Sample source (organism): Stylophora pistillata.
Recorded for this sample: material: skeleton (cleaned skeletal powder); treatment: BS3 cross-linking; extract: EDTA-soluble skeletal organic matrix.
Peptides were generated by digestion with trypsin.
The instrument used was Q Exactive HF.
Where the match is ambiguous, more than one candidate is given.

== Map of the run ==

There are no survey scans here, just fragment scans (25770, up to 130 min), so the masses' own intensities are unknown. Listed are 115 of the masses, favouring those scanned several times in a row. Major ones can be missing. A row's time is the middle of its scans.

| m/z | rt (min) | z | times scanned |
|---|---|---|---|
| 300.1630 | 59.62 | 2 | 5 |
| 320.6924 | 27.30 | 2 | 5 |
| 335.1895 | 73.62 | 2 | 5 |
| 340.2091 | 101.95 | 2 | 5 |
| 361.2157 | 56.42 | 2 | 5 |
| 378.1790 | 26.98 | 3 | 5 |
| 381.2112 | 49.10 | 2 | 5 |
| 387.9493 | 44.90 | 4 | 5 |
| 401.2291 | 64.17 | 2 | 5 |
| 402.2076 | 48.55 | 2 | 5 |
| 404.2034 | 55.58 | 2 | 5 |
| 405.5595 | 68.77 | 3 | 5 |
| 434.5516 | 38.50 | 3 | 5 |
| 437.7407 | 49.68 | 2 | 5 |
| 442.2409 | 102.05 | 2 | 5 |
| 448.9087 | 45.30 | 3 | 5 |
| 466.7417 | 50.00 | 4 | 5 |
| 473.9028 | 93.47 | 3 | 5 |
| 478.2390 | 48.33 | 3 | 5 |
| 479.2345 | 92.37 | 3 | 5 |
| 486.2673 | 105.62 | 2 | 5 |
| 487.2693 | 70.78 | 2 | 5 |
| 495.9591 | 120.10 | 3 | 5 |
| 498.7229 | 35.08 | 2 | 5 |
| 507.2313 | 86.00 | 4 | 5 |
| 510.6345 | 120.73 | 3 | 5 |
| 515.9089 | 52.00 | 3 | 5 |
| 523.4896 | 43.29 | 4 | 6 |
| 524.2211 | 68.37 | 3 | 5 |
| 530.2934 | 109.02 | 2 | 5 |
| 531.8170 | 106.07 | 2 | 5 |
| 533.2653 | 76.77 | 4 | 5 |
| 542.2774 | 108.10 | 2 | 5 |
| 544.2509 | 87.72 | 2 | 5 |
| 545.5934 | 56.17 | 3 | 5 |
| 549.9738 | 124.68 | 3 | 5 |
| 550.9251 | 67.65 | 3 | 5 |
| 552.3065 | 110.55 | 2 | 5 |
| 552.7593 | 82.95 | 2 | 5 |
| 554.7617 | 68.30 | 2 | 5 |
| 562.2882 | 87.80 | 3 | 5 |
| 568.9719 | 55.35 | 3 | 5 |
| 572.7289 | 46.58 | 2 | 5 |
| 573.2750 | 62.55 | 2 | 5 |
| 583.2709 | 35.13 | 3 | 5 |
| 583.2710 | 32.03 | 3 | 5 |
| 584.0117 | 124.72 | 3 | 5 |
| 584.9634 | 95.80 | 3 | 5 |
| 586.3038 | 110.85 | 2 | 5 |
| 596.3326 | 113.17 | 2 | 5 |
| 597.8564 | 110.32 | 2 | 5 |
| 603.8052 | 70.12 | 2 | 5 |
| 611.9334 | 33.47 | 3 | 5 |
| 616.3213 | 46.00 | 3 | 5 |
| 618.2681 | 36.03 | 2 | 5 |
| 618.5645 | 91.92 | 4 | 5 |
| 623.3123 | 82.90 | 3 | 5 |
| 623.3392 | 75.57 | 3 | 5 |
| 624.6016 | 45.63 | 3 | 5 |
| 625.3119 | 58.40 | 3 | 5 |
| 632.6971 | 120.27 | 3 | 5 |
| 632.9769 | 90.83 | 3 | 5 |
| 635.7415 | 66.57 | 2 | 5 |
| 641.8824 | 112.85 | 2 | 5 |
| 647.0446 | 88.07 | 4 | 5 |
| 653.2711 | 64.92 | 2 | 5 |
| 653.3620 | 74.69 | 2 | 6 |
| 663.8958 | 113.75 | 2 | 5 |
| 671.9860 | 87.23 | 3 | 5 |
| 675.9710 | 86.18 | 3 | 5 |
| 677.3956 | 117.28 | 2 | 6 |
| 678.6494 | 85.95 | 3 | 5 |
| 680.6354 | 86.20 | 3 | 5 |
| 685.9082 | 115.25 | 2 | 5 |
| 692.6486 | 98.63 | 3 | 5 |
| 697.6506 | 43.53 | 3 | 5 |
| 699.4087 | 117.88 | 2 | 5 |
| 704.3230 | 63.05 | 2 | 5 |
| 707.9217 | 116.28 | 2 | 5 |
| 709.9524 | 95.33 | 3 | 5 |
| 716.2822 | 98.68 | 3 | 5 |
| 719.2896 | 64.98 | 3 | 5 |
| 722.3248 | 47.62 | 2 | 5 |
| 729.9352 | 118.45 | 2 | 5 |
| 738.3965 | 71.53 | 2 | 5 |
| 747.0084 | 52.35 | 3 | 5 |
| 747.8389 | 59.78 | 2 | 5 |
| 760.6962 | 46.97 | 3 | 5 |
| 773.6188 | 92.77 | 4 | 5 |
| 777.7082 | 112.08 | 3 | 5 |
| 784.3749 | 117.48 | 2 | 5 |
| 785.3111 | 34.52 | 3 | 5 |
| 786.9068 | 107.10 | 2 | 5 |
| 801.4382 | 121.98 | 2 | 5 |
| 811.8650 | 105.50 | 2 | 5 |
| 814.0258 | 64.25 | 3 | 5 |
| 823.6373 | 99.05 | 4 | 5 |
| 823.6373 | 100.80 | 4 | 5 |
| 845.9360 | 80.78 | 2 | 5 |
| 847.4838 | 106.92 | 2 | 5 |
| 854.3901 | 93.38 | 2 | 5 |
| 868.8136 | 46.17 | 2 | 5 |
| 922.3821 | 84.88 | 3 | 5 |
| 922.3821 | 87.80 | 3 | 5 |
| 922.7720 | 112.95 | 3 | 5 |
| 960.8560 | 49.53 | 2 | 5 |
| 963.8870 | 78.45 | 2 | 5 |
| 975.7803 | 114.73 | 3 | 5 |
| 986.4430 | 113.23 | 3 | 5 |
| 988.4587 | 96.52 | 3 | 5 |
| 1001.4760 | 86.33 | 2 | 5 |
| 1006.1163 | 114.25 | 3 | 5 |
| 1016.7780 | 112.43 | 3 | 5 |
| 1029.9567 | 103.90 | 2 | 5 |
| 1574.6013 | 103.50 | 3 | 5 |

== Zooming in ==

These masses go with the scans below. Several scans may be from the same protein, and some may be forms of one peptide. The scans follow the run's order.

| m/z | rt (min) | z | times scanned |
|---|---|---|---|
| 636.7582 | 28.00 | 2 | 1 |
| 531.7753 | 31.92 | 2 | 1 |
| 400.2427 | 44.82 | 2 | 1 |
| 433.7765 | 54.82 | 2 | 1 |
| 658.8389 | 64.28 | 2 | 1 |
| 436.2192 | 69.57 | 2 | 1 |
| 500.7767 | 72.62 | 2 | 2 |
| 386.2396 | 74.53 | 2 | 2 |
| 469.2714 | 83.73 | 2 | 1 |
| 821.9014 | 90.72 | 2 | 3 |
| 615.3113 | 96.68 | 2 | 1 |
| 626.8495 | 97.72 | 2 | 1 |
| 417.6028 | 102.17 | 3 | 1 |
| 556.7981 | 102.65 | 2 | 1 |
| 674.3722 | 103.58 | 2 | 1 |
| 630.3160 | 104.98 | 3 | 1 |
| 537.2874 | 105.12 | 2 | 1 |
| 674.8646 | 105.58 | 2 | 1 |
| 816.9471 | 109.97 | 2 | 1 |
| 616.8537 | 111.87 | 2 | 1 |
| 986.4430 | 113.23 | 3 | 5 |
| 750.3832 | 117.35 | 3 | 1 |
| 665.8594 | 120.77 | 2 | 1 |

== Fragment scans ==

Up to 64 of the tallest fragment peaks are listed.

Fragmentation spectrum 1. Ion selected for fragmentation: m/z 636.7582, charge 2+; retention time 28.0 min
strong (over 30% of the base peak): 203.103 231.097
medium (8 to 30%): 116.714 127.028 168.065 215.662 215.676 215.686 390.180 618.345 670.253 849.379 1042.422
Peptide: TEEGSVSEC(cam)M(ox)K (low, 60%); else other (low, 40%)
Peaks accounted for: 203.10 (a(2)); 231.10 (b(2)); 390.18 (y(3)-CH4SO); 670.25 (y(5)); 849.38 (y(8)-CH4SO); 1042.42 (y(9))

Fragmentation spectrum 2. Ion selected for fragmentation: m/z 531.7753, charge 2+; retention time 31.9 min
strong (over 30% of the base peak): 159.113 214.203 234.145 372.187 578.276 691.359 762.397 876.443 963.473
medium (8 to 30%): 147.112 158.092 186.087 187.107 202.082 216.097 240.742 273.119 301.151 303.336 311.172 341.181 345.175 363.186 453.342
Peptide: VSNAISQESK (very high, 99%)
Peaks accounted for: 147.11 (y(1)); 158.09 (int. NA-CO); 159.11 (a(2)); 186.09 (int. NA); 187.11 (b(2)); 202.08 (int. SN); 216.10 (int. SQ); 234.15 (y(2)); 273.12 (int. SNA); 301.15 (b(3)); 345.18 (y(3)-H2O); 363.19 (y(3)); 372.19 (b(4)); 578.28 (y(5)); 691.36 (y(6)); 762.40 (y(7)); 876.44 (y(8)); 963.47 (y(9))

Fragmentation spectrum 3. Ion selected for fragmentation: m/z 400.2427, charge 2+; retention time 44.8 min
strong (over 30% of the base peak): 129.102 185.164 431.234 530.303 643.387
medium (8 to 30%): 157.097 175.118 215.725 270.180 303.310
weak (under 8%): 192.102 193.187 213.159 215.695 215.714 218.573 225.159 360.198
Peptide: GVLVAQGR (very high, 99%)
Peaks accounted for: 129.10 (a(2)); 157.10 (b(2)); 175.12 (y(1)); 185.16 (int. VL-CO); 213.16 (int. VL); 270.18 (b(3)); 360.20 (y(3)); 431.23 (y(4)); 530.30 (y(5)); 643.39 (y(6))

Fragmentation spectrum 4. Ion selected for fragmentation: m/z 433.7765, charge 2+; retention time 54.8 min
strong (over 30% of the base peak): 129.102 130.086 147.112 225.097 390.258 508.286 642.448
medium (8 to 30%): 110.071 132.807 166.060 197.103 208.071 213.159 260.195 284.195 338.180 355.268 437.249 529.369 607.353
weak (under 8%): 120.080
Peptide: SHLVAVIK (very high, 99%)
Peaks accounted for: 110.07 (immonium H); 129.10 (y(1)-H2O); 130.09 (y(1)-NH3); 147.11 (y(1)); 197.10 (a(2)); 213.16 (int. LV); 225.10 (b(2)); 260.20 (y(2)); 284.20 (int. LVA); 338.18 (b(3)); 390.26 (y(7)^2+); 437.25 (b(4)); 508.29 (b(5)); 529.37 (y(5)); 607.35 (b(6)); 642.45 (y(6))

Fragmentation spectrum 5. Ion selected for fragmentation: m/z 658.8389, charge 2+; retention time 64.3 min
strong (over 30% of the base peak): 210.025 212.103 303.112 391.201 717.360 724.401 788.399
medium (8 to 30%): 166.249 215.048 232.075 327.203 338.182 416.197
Peptide: AC(cam)ALIAPTQPM(ox)K (very high, 99%)
Peaks accounted for: 232.08 (b(2)); 303.11 (b(3)); 327.20 (y(3)-CH4SO); 391.20 (y(3)); 416.20 (b(4)); 717.36 (y(6)); 724.40 (y(7)-CH4SO); 788.40 (y(7))

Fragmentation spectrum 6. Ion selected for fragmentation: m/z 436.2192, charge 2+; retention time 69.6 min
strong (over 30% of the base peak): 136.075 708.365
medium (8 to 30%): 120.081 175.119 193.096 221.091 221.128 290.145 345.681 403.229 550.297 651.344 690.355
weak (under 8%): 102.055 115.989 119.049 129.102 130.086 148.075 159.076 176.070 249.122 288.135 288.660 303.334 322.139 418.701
Peptide: YGTFLN(deam)R (very high, 99%)
Peaks accounted for: 120.08 (immonium F); 136.08 (immonium Y); 159.08 (int. GT); 175.12 (y(1)); 193.10 (a(2)); 221.09 (b(2)); 221.13 (int. TF-CO); 249.12 (int. TF); 290.15 (y(2)); 322.14 (b(3)); 345.68 (y(6)-H2O^2+); 403.23 (y(3)); 550.30 (y(4)); 651.34 (y(5)); 690.36 (y(6)-H2O); 708.37 (y(6))

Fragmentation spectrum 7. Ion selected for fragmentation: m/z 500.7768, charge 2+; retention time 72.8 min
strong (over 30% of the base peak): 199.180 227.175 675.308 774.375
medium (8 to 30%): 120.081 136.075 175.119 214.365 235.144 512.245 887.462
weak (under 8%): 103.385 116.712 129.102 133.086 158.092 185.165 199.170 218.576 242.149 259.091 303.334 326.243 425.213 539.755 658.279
Peptide: ILVYSSYR (very high, 99%)
Peaks accounted for: 136.08 (immonium Y); 158.09 (y(1)-NH3); 175.12 (y(1)); 199.18 (a(2)); 227.18 (b(2)); 326.24 (b(3)); 425.21 (y(3)); 512.25 (y(4)); 658.28 (y(5)-NH3); 675.31 (y(5)); 774.38 (y(6)); 887.46 (y(7))

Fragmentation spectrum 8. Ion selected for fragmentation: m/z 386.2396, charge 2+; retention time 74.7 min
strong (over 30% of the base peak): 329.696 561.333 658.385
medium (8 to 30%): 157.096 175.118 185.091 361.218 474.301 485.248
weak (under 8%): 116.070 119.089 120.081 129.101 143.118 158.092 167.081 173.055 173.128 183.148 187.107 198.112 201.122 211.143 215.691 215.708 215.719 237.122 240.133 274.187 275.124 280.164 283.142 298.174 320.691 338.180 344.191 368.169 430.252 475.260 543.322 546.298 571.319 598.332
Peptide: LPSLSVR (high, 95%)
Peaks accounted for: 157.10 (int. PS-CO); 158.09 (y(1)-NH3); 167.08 (int. PS-H2O); 173.13 (int. SL-CO); 175.12 (y(1)); 183.15 (a(2)); 185.09 (int. PS); 187.11 (int. SV); 201.12 (int. SL); 211.14 (b(2)); 274.19 (y(2)); 280.16 (b(3)-H2O); 298.17 (b(3)); 320.69 (y(6)-H2O^2+); 329.70 (y(6)^2+); 344.19 (y(3)-NH3); 361.22 (y(3)); 474.30 (y(4)); 543.32 (y(5)-H2O); 561.33 (y(5)); 658.39 (y(6))

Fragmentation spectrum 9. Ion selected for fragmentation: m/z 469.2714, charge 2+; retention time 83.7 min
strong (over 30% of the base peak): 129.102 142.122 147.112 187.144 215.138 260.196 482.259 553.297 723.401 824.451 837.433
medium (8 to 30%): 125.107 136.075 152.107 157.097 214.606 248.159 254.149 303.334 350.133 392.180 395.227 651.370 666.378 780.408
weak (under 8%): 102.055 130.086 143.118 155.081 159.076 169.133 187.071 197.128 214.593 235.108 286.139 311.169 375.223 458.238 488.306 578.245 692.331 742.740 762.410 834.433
Peptide: LTGLASFTK (very high, 99%)
Peaks accounted for: 129.10 (y(1)-H2O); 130.09 (y(1)-NH3); 147.11 (y(1)); 159.08 (int. TG); 187.14 (a(2)); 197.13 (b(2)-H2O); 215.14 (b(2)); 235.11 (int. SF); 248.16 (y(2)); 254.15 (b(3)-H2O); 395.23 (y(3)); 482.26 (y(4)); 553.30 (y(5)); 666.38 (y(6)); 723.40 (y(7)); 824.45 (y(8))

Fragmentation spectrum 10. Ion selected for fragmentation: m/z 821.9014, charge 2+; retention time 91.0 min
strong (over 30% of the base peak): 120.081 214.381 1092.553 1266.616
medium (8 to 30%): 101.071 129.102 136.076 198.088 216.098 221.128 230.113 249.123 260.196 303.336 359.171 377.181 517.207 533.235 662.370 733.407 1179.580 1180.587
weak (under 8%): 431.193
Peptide: FTQSSPFDATTAEIK (very high, 99%)
Peaks accounted for: 101.07 (immonium Q); 120.08 (immonium F); 129.10 (y(1)-H2O); 198.09 (int. QS-H2O); 216.10 (int. QS); 221.13 (a(2)); 230.11 (int. TQ); 249.12 (b(2)); 260.20 (y(2)); 359.17 (b(3)-H2O); 377.18 (b(3)); 431.19 (int. PFDA); 533.24 (b(5)-H2O); 662.37 (y(6)); 733.41 (y(7)); 1092.55 (y(10)); 1179.58 (y(11)); 1180.59 (y(11) isotope); 1266.62 (y(12))

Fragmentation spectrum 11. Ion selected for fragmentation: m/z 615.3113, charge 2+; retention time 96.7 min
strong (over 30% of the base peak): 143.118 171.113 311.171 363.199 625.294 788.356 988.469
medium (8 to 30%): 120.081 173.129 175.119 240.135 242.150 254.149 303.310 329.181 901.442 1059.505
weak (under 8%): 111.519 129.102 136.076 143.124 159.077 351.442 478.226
Peptide: GLASIYFN(deam)TSR (very high, 99%)
Peaks accounted for: 120.08 (immonium F); 136.08 (immonium Y); 143.12 (a(2)); 159.08 (int. AS); 171.11 (b(2)); 175.12 (y(1)); 242.15 (b(3)); 311.17 (b(4)-H2O); 329.18 (b(4)); 363.20 (y(3)); 478.23 (y(4)); 625.29 (y(5)); 788.36 (y(6)); 901.44 (y(7)); 988.47 (y(8)); 1059.51 (y(9))

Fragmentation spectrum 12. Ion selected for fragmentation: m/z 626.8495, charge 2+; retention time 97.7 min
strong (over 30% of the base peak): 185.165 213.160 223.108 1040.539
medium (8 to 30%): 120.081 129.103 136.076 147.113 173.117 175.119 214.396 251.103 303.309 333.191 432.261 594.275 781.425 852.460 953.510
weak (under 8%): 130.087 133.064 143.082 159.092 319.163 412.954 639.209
Peptide: VLSTASYVVWK (very high, 99%)
Peaks accounted for: 129.10 (y(1)-H2O); 130.09 (y(1)-NH3); 136.08 (immonium Y); 147.11 (y(1)); 159.09 (immonium W); 185.17 (a(2)); 213.16 (b(2)); 223.11 (int. SY-CO); 251.10 (int. SY); 333.19 (y(2)); 432.26 (y(3)); 781.43 (y(6)); 852.46 (y(7)); 953.51 (y(8)); 1040.54 (y(9))

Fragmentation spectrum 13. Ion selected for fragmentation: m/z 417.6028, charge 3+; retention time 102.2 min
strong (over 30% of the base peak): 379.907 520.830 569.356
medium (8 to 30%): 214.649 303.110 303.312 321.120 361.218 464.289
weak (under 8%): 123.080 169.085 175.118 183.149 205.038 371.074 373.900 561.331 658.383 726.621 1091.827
Compared with scan 8, the neutral mass is about 479.32 Da heavier. Shared peaks include that scan's y(1), y(3), y(5) and y(6). Moved by the same mass, divided by the ion's charge: scan 8's y(6)^2+ to 569.36 (y(10)^2+ here).
Peptide: LPIRLPSLSVR (very high, 99%)
Peaks accounted for: 175.12 (y(1)); 183.15 (a(2)); 361.22 (y(3)); 379.91 (y(10)^3+); 464.29 (y(8)^2+); 520.83 (y(9)^2+); 561.33 (y(5)); 569.36 (y(10)^2+); 658.38 (y(6))

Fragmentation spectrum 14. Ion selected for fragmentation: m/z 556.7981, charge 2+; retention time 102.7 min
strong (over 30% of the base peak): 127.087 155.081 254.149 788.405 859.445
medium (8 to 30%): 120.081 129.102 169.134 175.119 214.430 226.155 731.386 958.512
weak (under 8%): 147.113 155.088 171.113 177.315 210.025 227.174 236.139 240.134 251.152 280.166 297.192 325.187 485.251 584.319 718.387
Peptide: GPVAGFVYFR (very high, 99%)
Peaks accounted for: 120.08 (immonium F); 127.09 (a(2)); 155.08 (b(2)); 171.11 (int. VA); 175.12 (y(1)); 226.16 (a(3)); 236.14 (b(3)-H2O); 254.15 (b(3)); 297.19 (a(4)); 325.19 (b(4)); 485.25 (y(3)); 584.32 (y(4)); 731.39 (y(5)); 788.41 (y(6)); 859.45 (y(7)); 958.51 (y(8))

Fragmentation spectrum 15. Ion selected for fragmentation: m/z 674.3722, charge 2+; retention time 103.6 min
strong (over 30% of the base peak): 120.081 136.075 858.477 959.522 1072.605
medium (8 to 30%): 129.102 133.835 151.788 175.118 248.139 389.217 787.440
Peptide: QFITALANSLNR (high, 90%)
Peaks accounted for: 120.08 (immonium F); 175.12 (y(1)); 248.14 (a(2)); 389.22 (b(3)); 787.44 (y(7)); 858.48 (y(8)); 959.52 (y(9)); 1072.61 (y(10))

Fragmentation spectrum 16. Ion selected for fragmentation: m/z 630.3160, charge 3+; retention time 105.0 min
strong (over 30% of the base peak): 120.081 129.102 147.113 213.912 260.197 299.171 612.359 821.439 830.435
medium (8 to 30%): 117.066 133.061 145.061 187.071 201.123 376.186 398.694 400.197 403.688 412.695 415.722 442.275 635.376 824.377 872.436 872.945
Peptide: unknown

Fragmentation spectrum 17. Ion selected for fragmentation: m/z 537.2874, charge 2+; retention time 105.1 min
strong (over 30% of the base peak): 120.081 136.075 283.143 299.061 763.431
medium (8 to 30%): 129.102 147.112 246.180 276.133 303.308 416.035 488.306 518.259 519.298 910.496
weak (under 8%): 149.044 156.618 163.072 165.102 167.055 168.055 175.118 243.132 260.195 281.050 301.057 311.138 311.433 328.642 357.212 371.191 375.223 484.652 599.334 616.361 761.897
Peptide: YFFQLEVK (very high, 99%)
Peaks accounted for: 120.08 (immonium F); 129.10 (y(1)-H2O); 136.08 (immonium Y); 147.11 (y(1)); 243.13 (int. LE); 246.18 (y(2)); 276.13 (int. FQ); 283.14 (a(2)); 311.14 (b(2)); 357.21 (y(3)-H2O); 371.19 (int. QLE); 375.22 (y(3)); 488.31 (y(4)); 518.26 (int. FQLE); 599.33 (y(5)-NH3); 616.36 (y(5)); 763.43 (y(6)); 910.50 (y(7))

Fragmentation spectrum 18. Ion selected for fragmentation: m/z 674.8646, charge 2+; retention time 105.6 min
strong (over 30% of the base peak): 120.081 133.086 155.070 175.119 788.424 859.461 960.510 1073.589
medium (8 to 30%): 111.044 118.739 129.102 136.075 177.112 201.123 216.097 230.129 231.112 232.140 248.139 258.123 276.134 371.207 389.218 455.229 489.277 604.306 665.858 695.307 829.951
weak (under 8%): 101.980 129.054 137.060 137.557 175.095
Relative to scan 15, the neutral mass is about 0.98 Da heavier. Recurring here: that scan's b(3) and y(1). Shifted by that mass: scan 15's y(7) to 788.42, y(8) to 859.46, y(9) to 960.51, y(10) to 1073.59.
Peptide: QFITALAN(deam)SLNR (high, 95%); else QFITALANSLN(deam)R (very low, 5%)
The doubt is over which residue is modified.
Peaks accounted for (best match): 120.08 (immonium F); 175.12 (y(1)); 201.12 (int. SL); 248.14 (a(2)); 258.12 (b(2)-H2O); 276.13 (b(2)); 371.21 (b(3)-H2O); 389.22 (b(3)); 489.28 (y(4)); 604.31 (y(5)); 665.86 (prec-H2O^2+); 788.42 (y(7)); 859.46 (y(8)); 960.51 (y(9)); 1073.59 (y(10))

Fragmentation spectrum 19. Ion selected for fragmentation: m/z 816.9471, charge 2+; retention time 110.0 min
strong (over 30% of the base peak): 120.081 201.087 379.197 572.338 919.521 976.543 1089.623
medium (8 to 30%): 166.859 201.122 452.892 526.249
Peptide: EALTELGSFIGPVATK (high, 90%)
Peaks accounted for: 120.08 (immonium F); 201.09 (b(2)); 526.25 (b(5)-H2O); 572.34 (y(6)); 919.52 (y(9)); 976.54 (y(10)); 1089.62 (y(11))

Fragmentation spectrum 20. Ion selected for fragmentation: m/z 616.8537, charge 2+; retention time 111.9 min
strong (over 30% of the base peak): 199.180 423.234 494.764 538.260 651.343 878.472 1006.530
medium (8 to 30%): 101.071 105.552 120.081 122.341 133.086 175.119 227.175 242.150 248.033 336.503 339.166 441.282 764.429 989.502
Peptide: LLQNLLN(deam)FTR (very high, 99%)
Peaks accounted for: 101.07 (immonium Q); 120.08 (immonium F); 175.12 (y(1)); 199.18 (a(2)); 227.18 (b(2)); 242.15 (int. LQ); 423.23 (y(3)); 494.76 (y(8)-H2O^2+); 538.26 (y(4)); 651.34 (y(5)); 764.43 (y(6)); 878.47 (y(7)); 989.50 (y(8)-NH3); 1006.53 (y(8))

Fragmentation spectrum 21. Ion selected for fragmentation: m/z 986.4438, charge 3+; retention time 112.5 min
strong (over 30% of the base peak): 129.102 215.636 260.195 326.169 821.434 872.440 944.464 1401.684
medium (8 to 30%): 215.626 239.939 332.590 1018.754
Peptide: KPVLSASC(cam)DFEDGMC(cam)GWTSASAN(deam)GAPLK (very low, 35%); else other (moderate, 65%)
Peaks accounted for: 129.10 (y(1)-H2O); 260.20 (y(2))

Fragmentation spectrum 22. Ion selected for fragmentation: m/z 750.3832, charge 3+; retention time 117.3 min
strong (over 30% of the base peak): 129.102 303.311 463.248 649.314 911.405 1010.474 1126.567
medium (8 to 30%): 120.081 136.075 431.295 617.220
Peptide: LKDIQNLADDIVDFAN(deam)GTASK (high, 90%)
Peaks accounted for: 120.08 (immonium F); 129.10 (y(1)-H2O); 463.25 (y(5)); 649.31 (y(7)); 911.41 (y(9)); 1010.47 (y(10)); 1126.57 (b(10))

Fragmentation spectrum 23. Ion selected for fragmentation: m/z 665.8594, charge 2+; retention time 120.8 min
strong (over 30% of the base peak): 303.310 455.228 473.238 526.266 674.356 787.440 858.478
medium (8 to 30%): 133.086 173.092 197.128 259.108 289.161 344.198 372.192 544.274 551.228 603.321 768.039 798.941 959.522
Relative to scan 15, this peptide measures about 17.03 Da lighter. The peaks in common include scan 15's y(7), y(8) and y(9). Moved by the same mass: scan 15's b(3) to 372.19.
Peptide: (pyro)-QFITALANSLNR (very high, 99%)
Peaks accounted for: 173.09 (int. TA); 259.11 (b(2)); 289.16 (y(2)); 344.20 (a(3)); 372.19 (b(3)); 455.23 (b(4)-H2O); 473.24 (b(4)); 526.27 (b(5)-H2O); 544.27 (b(5)); 603.32 (y(5)); 674.36 (y(6)); 787.44 (y(7)); 858.48 (y(8)); 959.52 (y(9))

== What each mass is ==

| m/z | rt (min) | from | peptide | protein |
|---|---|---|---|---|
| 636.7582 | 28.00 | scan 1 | TEEGSVSEC(cam)M(ox)K (uncertain) | Putative serine/threonine-protein kinase (A0A2B4RCV4), if the peptide is right |
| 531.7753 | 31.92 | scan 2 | VSNAISQESK | PKD1L1 |
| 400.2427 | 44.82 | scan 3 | GVLVAQGR | CPAMD8 |
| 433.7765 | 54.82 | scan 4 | SHLVAVIK | PKD1L1 |
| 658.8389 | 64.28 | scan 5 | AC(cam)ALIAPTQPM(ox)K | Putative serine/threonine-protein kinase (A0A2B4RCV4) |
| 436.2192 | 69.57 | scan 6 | YGTFLN(deam)R | Putative serine/threonine-protein kinase (A0A2B4RCV4) |
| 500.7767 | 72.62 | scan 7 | ILVYSSYR | PKD1L1 |
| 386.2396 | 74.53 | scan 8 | LPSLSVR | PKD1L1 |
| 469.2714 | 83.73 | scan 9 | LTGLASFTK | PKD1L1 |
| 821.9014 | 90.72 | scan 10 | FTQSSPFDATTAEIK | Putative serine/threonine-protein kinase (A0A2B4RCV4) |
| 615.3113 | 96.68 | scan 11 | GLASIYFN(deam)TSR | PKD1L1 |
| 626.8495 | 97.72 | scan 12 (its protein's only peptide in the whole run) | VLSTASYVVWK | megf10 (rests on one peptide) |
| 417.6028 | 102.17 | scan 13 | LPIRLPSLSVR | PKD1L1 |
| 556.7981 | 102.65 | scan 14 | GPVAGFVYFR | Putative serine/threonine-protein kinase (A0A2B4RCV4) |
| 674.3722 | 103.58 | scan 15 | QFITALANSLNR | PKD1L1 |
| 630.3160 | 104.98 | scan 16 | not assigned | - |
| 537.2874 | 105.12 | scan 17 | YFFQLEVK | PKD1L1 |
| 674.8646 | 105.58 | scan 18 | QFITALAN(deam)SLNR (site uncertain) | PKD1L1 |
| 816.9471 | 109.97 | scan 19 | EALTELGSFIGPVATK | rad50 |
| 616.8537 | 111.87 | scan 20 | LLQNLLN(deam)FTR | PKD1L1 |
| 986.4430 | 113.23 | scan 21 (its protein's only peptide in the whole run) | KPVLSASC(cam)DFEDGMC(cam)GWTSASAN(deam)GAPLK (only a guess) | megf10, if the peptide is right (rests on one peptide) |
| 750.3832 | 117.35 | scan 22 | LKDIQNLADDIVDFAN(deam)GTASK | rad50 |
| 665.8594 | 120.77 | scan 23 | (pyro)-QFITALANSLNR | PKD1L1 |

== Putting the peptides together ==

- Scans 2, 4, 7, 8, 9, 11, 13, 15, 17, 18, 20 and 23: 10 peptides of Polycystic kidney disease protein 1-like 1 (PKD1L1, A0A2B4SPA5). These scans cover residues 256-266, 331-340, 696-703, 706-714, 722-729, 1099-1109, 1163-1170, 1248-1259 and 1280-1289 of its 3230 residues.
- Scans 5, 6, 10 and 14: 4 peptides of Putative serine/threonine-protein kinase (AWC38_SpisGene21655, A0A2B4RCV4). These scans cover residues 755-766, 774-783, 942-956 and 1025-1031 of its 1384 residues. Scan 1 may belong here too.
- Scans 19 and 22: 2 peptides of DNA double-strand break repair Rad50 ATPase (rad50, A0A2B4RUN1). These scans cover residues 1143-1163 and 1188-1203 of its 6755 residues.